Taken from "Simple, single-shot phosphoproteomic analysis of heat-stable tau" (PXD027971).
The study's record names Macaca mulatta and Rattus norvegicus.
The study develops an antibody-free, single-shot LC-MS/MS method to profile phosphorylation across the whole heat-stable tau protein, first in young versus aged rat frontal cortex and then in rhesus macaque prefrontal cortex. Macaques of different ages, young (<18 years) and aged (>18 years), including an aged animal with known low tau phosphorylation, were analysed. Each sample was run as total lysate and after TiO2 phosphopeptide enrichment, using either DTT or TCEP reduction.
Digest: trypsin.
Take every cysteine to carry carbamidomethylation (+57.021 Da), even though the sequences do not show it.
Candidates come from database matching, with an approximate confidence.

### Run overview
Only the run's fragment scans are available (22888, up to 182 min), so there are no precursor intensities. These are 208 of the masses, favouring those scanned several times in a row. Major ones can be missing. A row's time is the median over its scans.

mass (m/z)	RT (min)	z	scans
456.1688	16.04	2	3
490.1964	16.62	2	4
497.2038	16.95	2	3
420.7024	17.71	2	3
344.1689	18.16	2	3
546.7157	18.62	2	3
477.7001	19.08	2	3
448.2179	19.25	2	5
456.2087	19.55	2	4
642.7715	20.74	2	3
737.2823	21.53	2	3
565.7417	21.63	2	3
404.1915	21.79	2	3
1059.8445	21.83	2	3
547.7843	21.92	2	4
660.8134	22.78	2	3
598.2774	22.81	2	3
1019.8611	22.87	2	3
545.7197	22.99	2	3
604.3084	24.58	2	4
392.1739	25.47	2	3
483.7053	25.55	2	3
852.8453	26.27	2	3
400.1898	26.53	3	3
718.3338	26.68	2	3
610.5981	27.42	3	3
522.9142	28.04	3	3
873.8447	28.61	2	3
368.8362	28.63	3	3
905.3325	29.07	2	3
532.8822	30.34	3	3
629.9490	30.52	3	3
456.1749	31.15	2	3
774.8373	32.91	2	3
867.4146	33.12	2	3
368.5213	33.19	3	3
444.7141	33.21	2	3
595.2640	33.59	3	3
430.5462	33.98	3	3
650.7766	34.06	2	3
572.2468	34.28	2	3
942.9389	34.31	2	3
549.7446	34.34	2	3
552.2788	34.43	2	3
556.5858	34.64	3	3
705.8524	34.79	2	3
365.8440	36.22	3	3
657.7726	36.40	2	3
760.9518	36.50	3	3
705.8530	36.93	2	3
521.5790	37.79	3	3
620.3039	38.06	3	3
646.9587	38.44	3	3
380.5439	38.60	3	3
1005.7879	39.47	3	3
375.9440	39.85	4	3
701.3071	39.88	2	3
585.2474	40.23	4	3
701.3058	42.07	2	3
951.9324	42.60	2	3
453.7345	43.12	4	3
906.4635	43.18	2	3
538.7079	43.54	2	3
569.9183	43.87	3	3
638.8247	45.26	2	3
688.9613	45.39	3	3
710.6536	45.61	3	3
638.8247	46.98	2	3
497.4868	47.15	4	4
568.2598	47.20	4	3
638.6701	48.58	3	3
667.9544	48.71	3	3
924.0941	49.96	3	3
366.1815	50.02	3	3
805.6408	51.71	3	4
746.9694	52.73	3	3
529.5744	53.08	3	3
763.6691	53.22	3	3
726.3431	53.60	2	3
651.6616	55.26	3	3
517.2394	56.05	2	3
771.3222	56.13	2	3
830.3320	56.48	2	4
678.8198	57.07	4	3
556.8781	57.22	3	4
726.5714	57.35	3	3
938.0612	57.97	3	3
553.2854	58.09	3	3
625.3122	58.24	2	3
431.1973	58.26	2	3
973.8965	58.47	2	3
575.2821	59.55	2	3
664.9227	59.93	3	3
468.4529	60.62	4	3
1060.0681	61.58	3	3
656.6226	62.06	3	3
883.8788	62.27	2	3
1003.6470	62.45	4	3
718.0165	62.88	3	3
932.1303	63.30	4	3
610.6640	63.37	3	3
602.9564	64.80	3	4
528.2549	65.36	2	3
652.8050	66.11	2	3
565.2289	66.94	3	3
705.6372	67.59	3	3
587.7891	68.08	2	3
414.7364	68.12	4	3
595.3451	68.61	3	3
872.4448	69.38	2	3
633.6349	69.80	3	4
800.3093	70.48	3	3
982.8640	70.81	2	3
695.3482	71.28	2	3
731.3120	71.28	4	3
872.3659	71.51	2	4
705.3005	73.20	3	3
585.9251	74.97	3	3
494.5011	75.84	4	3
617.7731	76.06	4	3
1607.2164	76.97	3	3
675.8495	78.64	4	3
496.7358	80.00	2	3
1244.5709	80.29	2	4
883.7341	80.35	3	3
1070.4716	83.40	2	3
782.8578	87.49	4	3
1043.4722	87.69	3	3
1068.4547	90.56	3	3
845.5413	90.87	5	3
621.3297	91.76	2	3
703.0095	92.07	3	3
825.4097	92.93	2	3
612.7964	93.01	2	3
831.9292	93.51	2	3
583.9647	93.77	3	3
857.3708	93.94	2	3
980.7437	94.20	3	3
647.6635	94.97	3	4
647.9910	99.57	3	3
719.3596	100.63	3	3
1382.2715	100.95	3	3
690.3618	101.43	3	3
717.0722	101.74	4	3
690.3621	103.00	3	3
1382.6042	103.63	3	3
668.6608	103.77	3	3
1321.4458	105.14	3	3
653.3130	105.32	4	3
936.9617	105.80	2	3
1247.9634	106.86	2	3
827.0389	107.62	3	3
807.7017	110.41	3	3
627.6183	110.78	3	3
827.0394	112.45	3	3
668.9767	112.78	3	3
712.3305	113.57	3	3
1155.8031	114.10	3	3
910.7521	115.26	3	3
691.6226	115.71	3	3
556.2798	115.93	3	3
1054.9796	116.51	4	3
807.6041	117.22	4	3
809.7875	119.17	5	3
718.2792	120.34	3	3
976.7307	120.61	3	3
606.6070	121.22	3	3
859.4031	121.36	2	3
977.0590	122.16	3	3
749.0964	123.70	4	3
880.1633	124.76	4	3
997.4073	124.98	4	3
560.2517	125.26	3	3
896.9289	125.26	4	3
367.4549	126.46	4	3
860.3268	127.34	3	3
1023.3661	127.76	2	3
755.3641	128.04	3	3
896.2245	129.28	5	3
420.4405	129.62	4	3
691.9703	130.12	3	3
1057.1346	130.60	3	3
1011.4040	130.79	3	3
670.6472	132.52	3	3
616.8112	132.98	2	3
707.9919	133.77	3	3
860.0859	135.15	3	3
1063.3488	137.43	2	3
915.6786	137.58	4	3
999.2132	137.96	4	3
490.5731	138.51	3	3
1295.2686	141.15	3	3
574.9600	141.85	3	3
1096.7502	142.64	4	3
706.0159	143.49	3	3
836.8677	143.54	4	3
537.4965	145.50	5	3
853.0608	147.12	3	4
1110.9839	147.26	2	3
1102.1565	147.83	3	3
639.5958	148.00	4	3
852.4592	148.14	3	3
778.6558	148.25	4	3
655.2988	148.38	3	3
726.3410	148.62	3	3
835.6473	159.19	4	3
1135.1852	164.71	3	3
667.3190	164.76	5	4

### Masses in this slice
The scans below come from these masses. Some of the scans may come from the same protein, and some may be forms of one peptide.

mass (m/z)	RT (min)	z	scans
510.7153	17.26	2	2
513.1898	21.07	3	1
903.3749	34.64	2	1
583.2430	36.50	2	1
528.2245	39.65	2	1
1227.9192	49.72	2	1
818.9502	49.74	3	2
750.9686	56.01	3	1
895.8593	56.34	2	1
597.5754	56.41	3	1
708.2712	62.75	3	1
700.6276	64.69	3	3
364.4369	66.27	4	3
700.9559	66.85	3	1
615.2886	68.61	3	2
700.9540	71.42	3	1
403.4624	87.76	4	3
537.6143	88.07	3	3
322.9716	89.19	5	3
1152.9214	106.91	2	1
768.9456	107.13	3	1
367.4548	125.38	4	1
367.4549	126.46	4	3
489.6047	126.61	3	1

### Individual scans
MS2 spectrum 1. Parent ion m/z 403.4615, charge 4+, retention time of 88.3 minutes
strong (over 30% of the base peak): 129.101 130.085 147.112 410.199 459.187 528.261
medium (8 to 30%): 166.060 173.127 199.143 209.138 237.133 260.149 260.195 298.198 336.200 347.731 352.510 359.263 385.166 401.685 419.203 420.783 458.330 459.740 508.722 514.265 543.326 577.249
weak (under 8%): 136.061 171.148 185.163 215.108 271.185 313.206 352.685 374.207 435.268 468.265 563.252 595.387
Best candidate: RRHS[Phospho]GQDVHVVLK - confident
Annotated peaks: 129.10 = y1-H2O+, 130.09 = y1-NH3+, 147.11 = y1+, 171.15 = internal VV-CO, 199.14 = internal VV, 209.14 = internal VH-CO, 237.13 = internal VH, 260.15 = b4-H3PO4++, 260.20 = y2+, 298.20 = y5++, 313.21 = b2+, 336.20 = internal VHV, 347.73 = y6++, 352.69 = b6-H3PO4++, 359.26 = y3+, 385.17 = b9+++, 410.20 = b7-H3PO4++, 435.27 = internal VHVV, 458.33 = y4+, 459.19 = b7++, 508.72 = b8++, 528.26 = b9-H3PO4++, 577.25 = b9++, 595.39 = y5+

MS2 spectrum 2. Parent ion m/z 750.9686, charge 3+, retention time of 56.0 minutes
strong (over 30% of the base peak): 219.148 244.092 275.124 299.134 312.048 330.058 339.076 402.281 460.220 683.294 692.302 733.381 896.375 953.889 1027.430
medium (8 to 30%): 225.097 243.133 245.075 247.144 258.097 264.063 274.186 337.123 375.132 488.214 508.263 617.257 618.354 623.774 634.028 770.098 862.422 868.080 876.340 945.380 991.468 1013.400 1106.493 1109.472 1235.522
Best candidate: VFDDS[Phospho]DEKEDEEDTDVRK - confident
Annotated peaks: 219.15 = a2+, 247.14 = b2+, 402.28 = y3+, 618.35 = y5+, 733.38 = y6+, 862.42 = y7+, 896.38 = y15-H3PO4++, 953.89 = y16-H3PO4++, 991.47 = y8+, 1027.43 = y17-H3PO4++, 1106.49 = y9+, 1235.52 = y10+

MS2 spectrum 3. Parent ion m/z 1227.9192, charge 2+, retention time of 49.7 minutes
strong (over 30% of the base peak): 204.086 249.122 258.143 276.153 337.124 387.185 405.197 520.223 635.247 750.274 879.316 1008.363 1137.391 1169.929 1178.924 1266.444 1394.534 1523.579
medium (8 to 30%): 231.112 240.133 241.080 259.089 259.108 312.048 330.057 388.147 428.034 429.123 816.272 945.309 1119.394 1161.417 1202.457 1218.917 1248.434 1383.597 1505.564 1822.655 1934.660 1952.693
Best candidate: EFEEDS[Phospho]DEKEEEEDDDEEK - confident
Annotated peaks: 241.08 = internal EE-H2O, 249.12 = a2+, 258.14 = y2-H2O+, 259.09 = internal EE, 259.11 = b2-H2O+, 276.15 = y2+, 387.19 = y3-H2O+, 388.15 = b3-H2O+, 405.20 = y3+, 520.22 = y4+, 635.25 = y5+, 750.27 = y6+, 879.32 = y7+, 1008.36 = y8+, 1119.39 = y9-H2O+, 1137.39 = y9+, 1178.92 = precursor-H3PO4++, 1218.92 = precursor-H2O++, 1248.43 = y10-H2O+, 1266.44 = y10+, 1394.53 = y11+, 1505.56 = y12-H2O+, 1523.58 = y12+, 1822.66 = y15-H3PO4+

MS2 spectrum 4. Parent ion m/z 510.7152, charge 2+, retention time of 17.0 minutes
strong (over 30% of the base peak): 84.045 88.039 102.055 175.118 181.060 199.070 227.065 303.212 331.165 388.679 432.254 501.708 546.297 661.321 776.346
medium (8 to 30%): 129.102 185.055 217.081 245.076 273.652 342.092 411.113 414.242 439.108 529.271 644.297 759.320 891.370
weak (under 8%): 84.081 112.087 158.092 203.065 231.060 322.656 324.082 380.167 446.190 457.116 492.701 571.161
Best candidate: EDDDNEKR - confident
Annotated peaks: 84.05 = immonium E-H2O, 84.08 = immonium K-NH3, 88.04 = immonium D, 102.06 = a1+, 112.09 = immonium R-NH3, 158.09 = y1-NH3+, 175.12 = y1+, 203.07 = internal DD-CO, 217.08 = a2+, 227.07 = b2-H2O+, 231.06 = internal DD, 245.08 = b2+, 273.65 = y4++, 303.21 = y2+, 322.66 = y5-NH3++, 331.17 = y5++, 342.09 = b3-H2O+, 380.17 = y6-NH3++, 388.68 = y6++, 414.24 = y3-H2O+, 432.25 = y3+, 446.19 = y7++, 457.12 = b4-H2O+, 501.71 = precursor-H2O++, 529.27 = y4-NH3+, 546.30 = y4+, 571.16 = b5-H2O+, 644.30 = y5-NH3+, 661.32 = y5+, 759.32 = y6-NH3+, 776.35 = y6+, 891.37 = y7+

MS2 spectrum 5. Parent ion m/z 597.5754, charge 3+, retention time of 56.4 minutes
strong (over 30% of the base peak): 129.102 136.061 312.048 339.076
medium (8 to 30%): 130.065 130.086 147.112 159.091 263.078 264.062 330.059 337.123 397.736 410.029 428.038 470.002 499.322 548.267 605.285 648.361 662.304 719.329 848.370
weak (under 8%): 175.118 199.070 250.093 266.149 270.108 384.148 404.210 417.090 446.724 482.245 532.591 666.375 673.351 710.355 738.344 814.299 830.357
Best candidate: EDPGDNWEEGGGGSGAEK - probable
Annotated peaks: 129.10 = y1-H2O+, 130.09 = y1-NH3+, 147.11 = y1+, 159.09 = immonium W, 270.11 = internal DPG, 384.15 = internal PGDN, 404.21 = y4+, 548.27 = y6+, 605.29 = y7+, 662.30 = y8+, 719.33 = y9+, 814.30 = b7+, 830.36 = y10-H2O+, 848.37 = y10+

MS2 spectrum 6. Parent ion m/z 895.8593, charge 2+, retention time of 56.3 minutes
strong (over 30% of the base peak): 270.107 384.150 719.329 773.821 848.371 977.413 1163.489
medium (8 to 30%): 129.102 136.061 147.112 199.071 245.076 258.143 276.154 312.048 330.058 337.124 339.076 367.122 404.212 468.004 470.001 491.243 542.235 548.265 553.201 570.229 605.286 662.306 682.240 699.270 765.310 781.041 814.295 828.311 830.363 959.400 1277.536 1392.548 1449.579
The same neutral mass as scan 5, in a different charge state and at about the same time. Recurring here: that scan's b7+, y1+, y4+, y6+, y7+, y8+, y9+ and y10+.
Best candidate: EDPGDNWEEGGGGSGAEK - confident
Annotated peaks: 129.10 = y1-H2O+, 147.11 = y1+, 245.08 = b2+, 258.14 = y2-H2O+, 270.11 = internal DPG, 276.15 = y2+, 384.15 = internal PGDN, 404.21 = y4+, 491.24 = y5+, 548.27 = y6+, 570.23 = internal PGDNW, 605.29 = y7+, 662.31 = y8+, 699.27 = internal PGDNWE, 719.33 = y9+, 765.31 = y16-NH3++, 773.82 = y16++, 814.30 = b7+, 830.36 = y10-H2O+, 848.37 = y10+, 959.40 = y11-H2O+, 977.41 = y11+, 1163.49 = y12+, 1277.54 = y13+, 1392.55 = y14+, 1449.58 = y15+

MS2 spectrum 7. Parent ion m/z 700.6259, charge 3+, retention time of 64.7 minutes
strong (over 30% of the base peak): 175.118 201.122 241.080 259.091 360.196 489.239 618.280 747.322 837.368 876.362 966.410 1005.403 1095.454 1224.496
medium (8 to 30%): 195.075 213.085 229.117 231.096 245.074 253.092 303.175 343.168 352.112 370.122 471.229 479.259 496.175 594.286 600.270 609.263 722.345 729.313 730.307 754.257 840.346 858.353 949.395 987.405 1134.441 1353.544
Best candidate: DLIHDQDEEEEEEEGQR - confident
Annotated peaks: 175.12 = y1+, 201.12 = a2+, 229.12 = b2+, 231.10 = internal EE-CO, 241.08 = internal EE-H2O, 245.07 = internal DE, 253.09 = internal HD, 259.09 = internal EE, 303.18 = y2+, 343.17 = y3-NH3+, 360.20 = y3+, 471.23 = y4-H2O+, 479.26 = b4+, 489.24 = y4+, 496.18 = internal HDQD, 594.29 = b5+, 600.27 = y5-H2O+, 618.28 = y5+, 722.35 = b6+, 729.31 = y6-H2O+, 747.32 = y6+, 837.37 = b7+, 858.35 = y7-H2O+, 876.36 = y7+, 966.41 = b8+, 987.41 = y8-H2O+, 1005.40 = y8+, 1095.45 = b9+, 1134.44 = y9+, 1224.50 = b10+, 1353.54 = b11+

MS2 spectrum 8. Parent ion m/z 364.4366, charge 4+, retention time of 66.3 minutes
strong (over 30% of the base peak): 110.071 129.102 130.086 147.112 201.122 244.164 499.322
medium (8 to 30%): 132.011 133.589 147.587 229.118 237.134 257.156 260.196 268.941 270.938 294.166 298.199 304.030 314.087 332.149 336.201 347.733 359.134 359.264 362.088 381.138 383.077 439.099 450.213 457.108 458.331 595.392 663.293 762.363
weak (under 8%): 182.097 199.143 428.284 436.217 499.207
Relative to scan 1, this peptide measures about 156.10 Da lighter. Recurring here: that scan's y1+, y2+, y3+, y4+, y5+, y5++ and y6++. Moved by the same mass, divided by the ion's charge: that scan's b7++ to 381.14 (b6++ here), b9++ to 499.21 (b8++ here).
Best candidate: RHS[Phospho]GQDVHVVLK - confident
Annotated peaks: 110.07 = immonium H, 129.10 = y1-H2O+, 130.09 = y1-NH3+, 147.11 = y1+, 147.59 = b2++, 182.10 = b3-H3PO4++, 199.14 = internal VV, 237.13 = internal VH, 260.20 = y2+, 294.17 = b2+, 298.20 = y5++, 332.15 = b6-H3PO4++, 336.20 = internal VHV, 347.73 = y6++, 359.26 = y3+, 362.09 = internal HS[Phospho]G, 381.14 = b6++, 450.21 = b8-H3PO4++, 458.33 = y4+, 499.21 = b8++, 595.39 = y5+, 663.29 = b6-H3PO4+, 762.36 = b7-H3PO4+

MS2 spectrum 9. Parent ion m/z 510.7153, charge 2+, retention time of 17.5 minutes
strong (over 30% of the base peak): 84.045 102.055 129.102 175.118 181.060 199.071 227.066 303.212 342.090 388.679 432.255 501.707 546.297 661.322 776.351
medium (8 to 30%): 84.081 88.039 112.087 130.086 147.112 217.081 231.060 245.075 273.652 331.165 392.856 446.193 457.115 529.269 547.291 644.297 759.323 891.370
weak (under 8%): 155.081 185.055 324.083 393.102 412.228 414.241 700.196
The same precursor as scan 4. The peaks in common include that scan's y4+, y4++, y5+, y5++, y6+, y6++, y7+ and y7++.
Best candidate: EDDDNEKR - confident
Annotated peaks: 84.05 = immonium E-H2O, 84.08 = immonium K-NH3, 88.04 = immonium D, 102.06 = a1+, 112.09 = immonium R-NH3, 175.12 = y1+, 217.08 = a2+, 227.07 = b2-H2O+, 231.06 = internal DD, 245.08 = b2+, 273.65 = y4++, 303.21 = y2+, 331.17 = y5++, 342.09 = b3-H2O+, 388.68 = y6++, 414.24 = y3-H2O+, 432.26 = y3+, 446.19 = y7++, 457.12 = b4-H2O+, 501.71 = precursor-H2O++, 529.27 = y4-NH3+, 546.30 = y4+, 644.30 = y5-NH3+, 661.32 = y5+, 700.20 = b6-H2O+, 759.32 = y6-NH3+, 776.35 = y6+, 891.37 = y7+

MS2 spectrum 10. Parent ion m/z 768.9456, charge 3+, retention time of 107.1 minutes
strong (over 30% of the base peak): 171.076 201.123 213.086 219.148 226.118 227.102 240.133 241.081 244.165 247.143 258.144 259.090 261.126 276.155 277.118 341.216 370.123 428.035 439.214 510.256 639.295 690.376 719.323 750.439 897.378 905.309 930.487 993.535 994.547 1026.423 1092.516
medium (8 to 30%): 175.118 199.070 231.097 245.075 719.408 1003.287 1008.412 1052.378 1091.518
Best candidate: VFEDDS[Phospho]DDFEEEEEAYEK - confident
Annotated peaks: 219.15 = a2+, 247.14 = b2+, 258.14 = y2-H2O+, 276.16 = y2+, 439.21 = y3+, 510.26 = y4+, 639.30 = y5+, 897.38 = y7+, 905.31 = b8-H3PO4+, 1003.29 = b8+, 1008.41 = y8-H2O+, 1026.42 = y8+, 1052.38 = b9-H3PO4+

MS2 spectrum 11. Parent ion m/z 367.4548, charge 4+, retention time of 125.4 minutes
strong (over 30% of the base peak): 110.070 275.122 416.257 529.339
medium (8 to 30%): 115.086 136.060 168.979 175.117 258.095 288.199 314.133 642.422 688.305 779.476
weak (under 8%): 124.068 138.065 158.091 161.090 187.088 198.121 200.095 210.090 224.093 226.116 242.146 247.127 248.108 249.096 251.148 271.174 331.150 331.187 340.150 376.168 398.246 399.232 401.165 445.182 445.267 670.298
Best candidate: HHTSPQHLLQIR - confident
Annotated peaks: 110.07 = immonium H, 138.07 = b2++, 158.09 = y1-NH3+, 175.12 = y1+, 198.12 = internal PQ-CO, 226.12 = internal PQ, 242.15 = internal LQ, 247.13 = a2+, 251.15 = internal HL, 271.17 = y2-NH3+, 275.12 = b2+, 288.20 = y2+, 376.17 = b3+, 398.25 = y3-H2O+, 399.23 = y3-NH3+, 416.26 = y3+, 529.34 = y4+, 642.42 = y5+, 670.30 = b6-H2O+, 688.31 = b6+, 779.48 = y6+

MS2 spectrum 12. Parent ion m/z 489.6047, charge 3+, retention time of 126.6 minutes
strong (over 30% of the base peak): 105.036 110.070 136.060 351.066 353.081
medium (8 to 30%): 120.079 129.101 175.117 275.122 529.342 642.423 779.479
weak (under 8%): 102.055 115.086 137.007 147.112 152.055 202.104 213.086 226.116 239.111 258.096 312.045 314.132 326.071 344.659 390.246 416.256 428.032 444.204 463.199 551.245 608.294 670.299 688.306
The same neutral mass as scan 11, in a different charge state. The peaks in common include that scan's b2+, b6+, y1+, y3+, y4+, y5+ and y6+.
Best candidate: HHTSPQHLLQIR - confident
Annotated peaks: 110.07 = immonium H, 175.12 = y1+, 275.12 = b2+, 344.66 = b6++, 390.25 = y6++, 416.26 = y3+, 463.20 = b4+, 529.34 = y4+, 642.42 = y5+, 670.30 = b6-H2O+, 688.31 = b6+, 779.48 = y6+

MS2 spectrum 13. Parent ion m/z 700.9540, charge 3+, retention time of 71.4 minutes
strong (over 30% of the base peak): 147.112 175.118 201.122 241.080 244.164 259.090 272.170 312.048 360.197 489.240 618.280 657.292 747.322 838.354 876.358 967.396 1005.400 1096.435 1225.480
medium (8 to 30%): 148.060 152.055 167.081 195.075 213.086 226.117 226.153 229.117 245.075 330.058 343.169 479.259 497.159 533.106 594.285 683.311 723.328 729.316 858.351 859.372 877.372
Against scan 7, the neutral mass is about 0.98 Da heavier. Recurring here: scan 7's b5+, y1+, y3+, y4+, y5+, y6+, y7+ and y8+. Shifted by that mass: that scan's b6+ to 723.33, b7+ to 838.35, b8+ to 967.40, b9+ to 1096.44, b10+ to 1225.48.
Best candidate: DLIHDQ[Deamidated]DEEEEEEEGQR - confident
Annotated peaks: 175.12 = y1+, 201.12 = a2+, 229.12 = b2+, 241.08 = internal EE-H2O, 245.08 = internal DQ[Deamidated], 259.09 = internal EE, 343.17 = y3-NH3+, 360.20 = y3+, 479.26 = b4+, 489.24 = y4+, 497.16 = internal HDQ[Deamidated]D, 594.29 = b5+, 618.28 = y5+, 723.33 = b6+, 729.32 = y6-H2O+, 747.32 = y6+, 838.35 = b7+, 858.35 = y7-H2O+, 876.36 = y7+, 967.40 = b8+, 1005.40 = y8+, 1096.44 = b9+, 1225.48 = b10+

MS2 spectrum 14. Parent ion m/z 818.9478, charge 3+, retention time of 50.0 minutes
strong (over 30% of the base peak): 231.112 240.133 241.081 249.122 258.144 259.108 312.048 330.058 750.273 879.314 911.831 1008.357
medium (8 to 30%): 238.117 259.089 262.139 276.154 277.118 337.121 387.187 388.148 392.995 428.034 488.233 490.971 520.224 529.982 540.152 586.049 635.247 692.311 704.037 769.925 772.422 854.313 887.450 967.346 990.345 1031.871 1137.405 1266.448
Same neutral mass as scan 3, at another charge and at about the same time. Shared peaks include scan 3's y2+, y4+, y5+, y6+, y7+, y8+, y9+ and y10+.
Best candidate: EFEEDS[Phospho]DEKEEEEDDDEEK - confident
Annotated peaks: 241.08 = internal EE-H2O, 249.12 = a2+, 258.14 = y2-H2O+, 259.09 = internal EE, 259.11 = b2-H2O+, 276.15 = y2+, 277.12 = b2+, 387.19 = y3-H2O+, 388.15 = b3-H2O+, 520.22 = y4+, 635.25 = y5+, 750.27 = y6+, 854.31 = y14-H3PO4++, 879.31 = y7+, 911.83 = y15-H3PO4++, 990.35 = y8-H2O+, 1008.36 = y8+, 1137.41 = y9+, 1266.45 = y10+

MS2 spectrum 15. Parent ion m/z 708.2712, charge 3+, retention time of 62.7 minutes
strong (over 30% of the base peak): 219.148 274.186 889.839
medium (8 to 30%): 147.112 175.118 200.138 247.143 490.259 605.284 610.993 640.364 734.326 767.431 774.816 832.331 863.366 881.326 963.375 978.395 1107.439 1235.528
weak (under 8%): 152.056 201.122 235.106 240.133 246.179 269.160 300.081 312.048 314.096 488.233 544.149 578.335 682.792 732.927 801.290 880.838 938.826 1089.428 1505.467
Against scan 2, this peptide measures about 128.09 Da lighter. Recurring here: scan 2's b2+. Shifted by that mass: that scan's y3+ to 274.19 (y2+ here), y5+ to 490.26 (y4+ here), y6+ to 605.28 (y5+ here), y7+ to 734.33 (y6+ here), y8+ to 863.37 (y7+ here).
Best candidate: VFDDS[Phospho]DEKEDEEDTDVR - confident
Annotated peaks: 175.12 = y1+, 219.15 = a2+, 247.14 = b2+, 274.19 = y2+, 490.26 = y4+, 605.28 = y5+, 682.79 = y11++, 734.33 = y6+, 774.82 = y13-H3PO4++, 832.33 = y14-H3PO4++, 863.37 = y7+, 889.84 = y15-H3PO4++, 938.83 = y15++, 963.38 = y16-H3PO4++, 978.40 = y8+, 1089.43 = y9-H2O+, 1107.44 = y9+, 1235.53 = y10+

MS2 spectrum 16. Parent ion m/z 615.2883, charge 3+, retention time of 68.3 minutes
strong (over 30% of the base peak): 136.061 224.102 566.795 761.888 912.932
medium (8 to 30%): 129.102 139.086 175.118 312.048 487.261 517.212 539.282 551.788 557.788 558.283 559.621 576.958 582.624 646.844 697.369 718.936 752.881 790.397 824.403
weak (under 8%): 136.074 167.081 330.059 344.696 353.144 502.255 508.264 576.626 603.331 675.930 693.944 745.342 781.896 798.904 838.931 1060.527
Best candidate: S[Phospho]PGETSKPRPFAGGGYR - confident
Annotated peaks: 136.07 = immonium Y, 167.08 = b2-H3PO4+, 175.12 = y1+, 224.10 = b3-H3PO4+, 353.14 = b4-H3PO4+, 508.26 = y14+++, 539.28 = y10++, 559.62 = y16+++, 582.62 = precursor-H3PO4+++, 603.33 = y11++, 646.84 = y12++, 697.37 = y13++, 752.88 = y14-H2O++, 761.89 = y14++, 790.40 = y15++, 824.40 = y8+, 838.93 = y16++, 1060.53 = y10-NH3+

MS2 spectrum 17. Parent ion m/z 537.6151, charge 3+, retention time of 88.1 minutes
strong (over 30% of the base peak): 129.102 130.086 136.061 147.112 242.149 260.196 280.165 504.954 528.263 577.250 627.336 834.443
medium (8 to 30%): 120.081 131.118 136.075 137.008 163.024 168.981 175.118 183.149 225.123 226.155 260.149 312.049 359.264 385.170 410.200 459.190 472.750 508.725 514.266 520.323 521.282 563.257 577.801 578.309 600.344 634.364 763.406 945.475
Same neutral mass as scan 1, at another charge and at about the same time. The peaks in common include that scan's b7++, b8++, b9++, y1+, y2+ and y3+.
Best candidate: RRHS[Phospho]GQDVHVVLK - confident
Annotated peaks: 129.10 = y1-H2O+, 130.09 = y1-NH3+, 147.11 = y1+, 260.15 = b4-H3PO4++, 260.20 = y2+, 359.26 = y3+, 410.20 = b7-H3PO4++, 459.19 = b7++, 504.95 = precursor-H3PO4+++, 508.73 = b8++, 528.26 = b9-H3PO4++, 577.25 = b9++, 577.80 = b10-H3PO4++, 627.34 = b11-H3PO4++

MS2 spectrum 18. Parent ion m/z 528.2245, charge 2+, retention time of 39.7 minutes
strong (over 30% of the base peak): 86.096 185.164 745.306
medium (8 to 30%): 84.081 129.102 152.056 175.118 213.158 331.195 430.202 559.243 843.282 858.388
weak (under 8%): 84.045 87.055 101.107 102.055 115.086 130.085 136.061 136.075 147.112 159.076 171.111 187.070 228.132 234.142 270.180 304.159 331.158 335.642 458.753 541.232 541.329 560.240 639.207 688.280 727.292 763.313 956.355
Best candidate: VLGEEGS[Phospho]ER - confident
Annotated peaks: 84.05 = immonium E-H2O, 86.10 = immonium L/I, 102.06 = immonium E, 159.08 = internal GE-CO, 171.11 = internal LG, 175.12 = y1+, 185.16 = a2+, 187.07 = internal GE, 213.16 = b2+, 270.18 = b3+, 304.16 = y2+, 430.20 = y4-H3PO4+, 559.24 = y5-H3PO4+, 639.21 = y5-H2O+, 688.28 = y6-H3PO4+, 745.31 = y7-H3PO4+, 843.28 = y7+, 858.39 = y8-H3PO4+

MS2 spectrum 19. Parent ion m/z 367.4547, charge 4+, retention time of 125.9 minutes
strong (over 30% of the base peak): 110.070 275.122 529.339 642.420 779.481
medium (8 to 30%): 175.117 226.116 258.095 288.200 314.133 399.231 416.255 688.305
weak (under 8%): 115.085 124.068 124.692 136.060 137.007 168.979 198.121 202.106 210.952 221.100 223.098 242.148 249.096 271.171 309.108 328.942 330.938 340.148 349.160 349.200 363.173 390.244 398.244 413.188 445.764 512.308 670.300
Same precursor as scan 11. Shared peaks include scan 11's b2+, b6+, y1+, y2+, y3+, y4+, y5+ and y6+.
Best candidate: HHTSPQHLLQIR - confident
Annotated peaks: 110.07 = immonium H, 175.12 = y1+, 198.12 = internal PQ-CO, 223.10 = b4-H2O++, 226.12 = internal PQ, 242.15 = internal LQ, 271.17 = y2-NH3+, 275.12 = b2+, 288.20 = y2+, 363.17 = internal PQH, 390.24 = y6++, 398.24 = y3-H2O+, 399.23 = y3-NH3+, 413.19 = b7++, 416.26 = y3+, 445.76 = y7-NH3++, 512.31 = y4-NH3+, 529.34 = y4+, 642.42 = y5+, 670.30 = b6-H2O+, 688.31 = b6+, 779.48 = y6+

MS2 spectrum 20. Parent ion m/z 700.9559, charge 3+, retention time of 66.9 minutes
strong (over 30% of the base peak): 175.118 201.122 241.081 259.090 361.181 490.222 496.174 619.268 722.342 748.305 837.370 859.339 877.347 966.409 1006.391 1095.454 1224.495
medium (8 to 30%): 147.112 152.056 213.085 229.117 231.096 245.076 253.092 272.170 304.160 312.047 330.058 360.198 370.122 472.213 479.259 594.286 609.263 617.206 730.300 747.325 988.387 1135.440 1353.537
Same precursor as scan 13, but 5 min earlier. A modification may sit on another residue here, which would move the fragments between the two sites. The peaks in common include scan 13's b2+, b4+, b5+ and y1+.
Best candidate: DLIHDQDEEEEEEEGQ[Deamidated]R - confident
Annotated peaks: 175.12 = y1+, 201.12 = a2+, 229.12 = b2+, 231.10 = internal EE-CO, 241.08 = internal EE-H2O, 245.08 = internal DE, 253.09 = internal HD, 259.09 = internal EE, 304.16 = y2+, 361.18 = y3+, 472.21 = y4-H2O+, 479.26 = b4+, 490.22 = y4+, 496.17 = internal HDQD, 594.29 = b5+, 619.27 = y5+, 722.34 = b6+, 730.30 = y6-H2O+, 748.31 = y6+, 837.37 = b7+, 859.34 = y7-H2O+, 877.35 = y7+, 966.41 = b8+, 988.39 = y8-H2O+, 1006.39 = y8+, 1095.45 = b9+, 1135.44 = y9+, 1224.50 = b10+, 1353.54 = b11+

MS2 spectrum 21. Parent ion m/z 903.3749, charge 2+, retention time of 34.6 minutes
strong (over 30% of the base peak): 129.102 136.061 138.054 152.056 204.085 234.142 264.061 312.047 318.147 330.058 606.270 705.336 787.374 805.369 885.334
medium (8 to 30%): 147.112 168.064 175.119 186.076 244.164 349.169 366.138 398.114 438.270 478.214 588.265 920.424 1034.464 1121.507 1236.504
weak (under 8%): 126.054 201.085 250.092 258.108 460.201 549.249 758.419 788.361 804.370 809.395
Best candidate: DGNGPEDSNSQVGAEDSK - confident
Annotated peaks: 129.10 = y1-H2O+, 147.11 = y1+, 234.14 = y2+, 258.11 = internal GAE, 349.17 = y3+, 460.20 = y4-H2O+, 478.21 = y4+, 549.25 = y5+, 588.27 = y6-H2O+, 606.27 = y6+, 705.34 = y7+, 920.42 = y9+, 1034.46 = y10+, 1121.51 = y11+

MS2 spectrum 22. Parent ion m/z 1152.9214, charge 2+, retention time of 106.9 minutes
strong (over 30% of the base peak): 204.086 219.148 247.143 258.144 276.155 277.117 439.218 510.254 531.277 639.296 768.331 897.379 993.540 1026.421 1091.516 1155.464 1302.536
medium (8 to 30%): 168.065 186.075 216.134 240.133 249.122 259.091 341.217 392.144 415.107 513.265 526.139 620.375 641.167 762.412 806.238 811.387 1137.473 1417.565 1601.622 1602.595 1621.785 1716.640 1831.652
Same neutral mass as scan 10, in a different charge state and at about the same time. Recurring here: scan 10's b2+, y2+, y3+, y4+, y5+, y7+ and y8+.
Best candidate: VFEDDS[Phospho]DDFEEEEEAYEK - confident
Annotated peaks: 219.15 = a2+, 247.14 = b2+, 249.12 = internal FE-CO, 258.14 = y2-H2O+, 259.09 = internal EE, 276.16 = y2+, 277.12 = internal FE, 392.14 = internal FED, 439.22 = y3+, 510.25 = y4+, 639.30 = y5+, 768.33 = y6+, 897.38 = y7+, 1026.42 = y8+, 1155.46 = y9+, 1302.54 = y10+, 1417.57 = y11+, 1716.64 = y14-H3PO4+, 1831.65 = y15-H3PO4+

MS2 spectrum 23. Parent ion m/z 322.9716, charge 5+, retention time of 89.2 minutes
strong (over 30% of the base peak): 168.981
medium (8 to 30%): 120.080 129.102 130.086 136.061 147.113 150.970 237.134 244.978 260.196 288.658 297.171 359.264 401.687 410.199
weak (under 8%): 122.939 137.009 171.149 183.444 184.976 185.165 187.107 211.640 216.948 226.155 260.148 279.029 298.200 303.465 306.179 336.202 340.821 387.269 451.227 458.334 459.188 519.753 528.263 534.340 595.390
The same neutral mass as scan 17, in a different charge state. The peaks in common include that scan's b7++, y1+, y2+ and y3+.
Best candidate: RRHS[Phospho]GQDVHVVLK - confident
Annotated peaks: 129.10 = y1-H2O+, 130.09 = y1-NH3+, 147.11 = y1+, 260.15 = b4-H3PO4++, 260.20 = y2+, 288.66 = b5-H3PO4++, 298.20 = y5++, 336.20 = internal VHV, 359.26 = y3+, 410.20 = b7-H3PO4++, 451.23 = internal DVHV, 458.33 = y4+, 459.19 = b7++, 528.26 = b9-H3PO4++, 595.39 = y5+

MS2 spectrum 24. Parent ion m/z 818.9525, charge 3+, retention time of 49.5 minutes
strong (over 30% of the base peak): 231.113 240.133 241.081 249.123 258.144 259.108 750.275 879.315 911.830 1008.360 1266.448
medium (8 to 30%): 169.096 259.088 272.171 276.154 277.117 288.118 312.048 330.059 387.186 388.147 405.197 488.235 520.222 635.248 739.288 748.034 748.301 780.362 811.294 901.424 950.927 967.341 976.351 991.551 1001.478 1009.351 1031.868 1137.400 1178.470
The same neutral mass as scan 3, in a different charge state and at about the same time. The peaks in common include scan 3's y3+, y4+, y5+, y6+, y7+, y8+, y9+ and y10+.
Best candidate: EFEEDS[Phospho]DEKEEEEDDDEEK - confident
Annotated peaks: 249.12 = a2+, 258.14 = y2-H2O+, 259.11 = b2-H2O+, 276.15 = y2+, 277.12 = b2+, 387.19 = y3-H2O+, 388.15 = b3-H2O+, 405.20 = y3+, 520.22 = y4+, 635.25 = y5+, 750.28 = y6+, 811.29 = y13-NH3++, 879.32 = y7+, 911.83 = y15-H3PO4++, 976.35 = y16-H3PO4++, 1008.36 = y8+, 1137.40 = y9+, 1266.45 = y10+

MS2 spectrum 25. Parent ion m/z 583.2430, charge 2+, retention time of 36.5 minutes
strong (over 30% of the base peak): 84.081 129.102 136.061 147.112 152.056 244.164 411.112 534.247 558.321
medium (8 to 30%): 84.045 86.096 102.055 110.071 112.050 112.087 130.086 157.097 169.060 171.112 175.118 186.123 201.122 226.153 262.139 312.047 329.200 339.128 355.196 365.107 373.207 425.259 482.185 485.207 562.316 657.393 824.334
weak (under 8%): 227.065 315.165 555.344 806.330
Best candidate: [Gln->pyro-Glu]-QDS[Phospho]DVGKEPK - confident
Annotated peaks: 84.05 = a1+, 84.08 = immonium K-NH3, 102.06 = immonium E, 129.10 = y1-H2O+, 130.09 = y1-NH3+, 147.11 = y1+, 157.10 = internal VG, 186.12 = internal GK, 226.15 = y2-H2O+, 227.07 = b2+, 244.16 = y2+, 315.17 = internal GKE, 329.20 = y6++, 355.20 = y3-H2O+, 373.21 = y3+, 411.11 = b4-H3PO4+, 534.25 = precursor-H3PO4++, 558.32 = y5+, 657.39 = y6+, 824.33 = b8-H3PO4+

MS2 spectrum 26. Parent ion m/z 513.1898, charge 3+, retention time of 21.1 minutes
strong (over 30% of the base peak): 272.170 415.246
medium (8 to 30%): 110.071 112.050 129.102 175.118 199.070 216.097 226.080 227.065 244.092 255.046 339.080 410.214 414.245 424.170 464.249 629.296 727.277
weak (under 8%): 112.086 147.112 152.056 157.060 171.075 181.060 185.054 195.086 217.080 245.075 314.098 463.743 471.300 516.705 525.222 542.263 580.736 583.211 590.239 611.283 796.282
Best candidate: NEEDEGHSNSS[Phospho]PR - probable; else NEEDEGHSNS[Phospho]SPR - unlikely
Annotated peaks, taking the likeliest candidate: 110.07 = immonium H, 112.09 = immonium R-NH3, 175.12 = y1+, 195.09 = internal GH, 216.10 = a2+, 217.08 = internal ED-CO, 226.08 = b2-H2O+, 227.07 = b2-NH3+, 244.09 = b2+, 245.08 = internal ED, 272.17 = y2+, 542.26 = y5-H3PO4+, 583.21 = y10++, 629.30 = y6-H3PO4+, 727.28 = y6+

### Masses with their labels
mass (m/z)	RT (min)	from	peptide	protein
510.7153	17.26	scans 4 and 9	EDDDNEKR	Cdv3
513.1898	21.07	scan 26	NEEDEGHSNSS[Phospho]PR (site uncertain)	Hnrnpd
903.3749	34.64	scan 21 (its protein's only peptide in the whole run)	DGNGPEDSNSQVGAEDSK	Ogfr (rests on one peptide)
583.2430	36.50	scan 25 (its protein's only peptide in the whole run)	[Gln->pyro-Glu]-QDS[Phospho]DVGKEPK	Lmod1 (rests on one peptide)
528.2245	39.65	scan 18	VLGEEGS[Phospho]ER	Htatsf1
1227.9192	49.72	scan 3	EFEEDS[Phospho]DEKEEEEDDDEEK	Htatsf1
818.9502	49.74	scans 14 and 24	EFEEDS[Phospho]DEKEEEEDDDEEK	Htatsf1
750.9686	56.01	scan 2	VFDDS[Phospho]DEKEDEEDTDVRK	Htatsf1
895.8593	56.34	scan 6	EDPGDNWEEGGGGSGAEK	Cdv3
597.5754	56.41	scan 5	EDPGDNWEEGGGGSGAEK	Cdv3
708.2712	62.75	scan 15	VFDDS[Phospho]DEKEDEEDTDVR	Htatsf1
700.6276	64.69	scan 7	DLIHDQDEEEEEEEGQR	Nsfl1c
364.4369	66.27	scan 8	RHS[Phospho]GQDVHVVLK	Nsfl1c
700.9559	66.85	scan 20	DLIHDQDEEEEEEEGQ[Deamidated]R	Nsfl1c
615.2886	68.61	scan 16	S[Phospho]PGETSKPRPFAGGGYR	Nsfl1c
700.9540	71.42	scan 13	DLIHDQ[Deamidated]DEEEEEEEGQR	Nsfl1c
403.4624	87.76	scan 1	RRHS[Phospho]GQDVHVVLK	Nsfl1c
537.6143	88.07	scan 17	RRHS[Phospho]GQDVHVVLK	Nsfl1c
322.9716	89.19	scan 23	RRHS[Phospho]GQDVHVVLK	Nsfl1c
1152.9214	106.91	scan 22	VFEDDS[Phospho]DDFEEEEEAYEK	Htatsf1
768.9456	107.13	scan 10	VFEDDS[Phospho]DDFEEEEEAYEK	Htatsf1
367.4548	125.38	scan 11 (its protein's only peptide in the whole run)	HHTSPQHLLQIR	SIK3 (rests on one peptide)
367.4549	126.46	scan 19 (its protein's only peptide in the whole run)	HHTSPQHLLQIR	SIK3 (rests on one peptide)
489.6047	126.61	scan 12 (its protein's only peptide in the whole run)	HHTSPQHLLQIR	SIK3 (rests on one peptide)

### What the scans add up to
- Scans 1, 7, 8, 13, 16, 17, 20 and 23: 4 peptides of NSFL1 cofactor p47 (Nsfl1c, O35987, Rattus norvegicus). These scans cover residues 77-93, 140-156 and 173-185 of its 370 residues.
- Scans 2, 3, 10, 14, 15, 18, 22 and 24: 5 peptides of 17S U2 SnRNP complex component HTATSF1 (Htatsf1, A6KSQ2, Rattus norvegicus). These scans cover residues 625-652, 659-676 and 694-711 of its 776 residues.
- Scans 4, 5, 6 and 9: 2 peptides of Protein CDV3 homolog (Cdv3, Q5XIM5, Rattus norvegicus). These scans cover residues 134-159 of its 236 residues.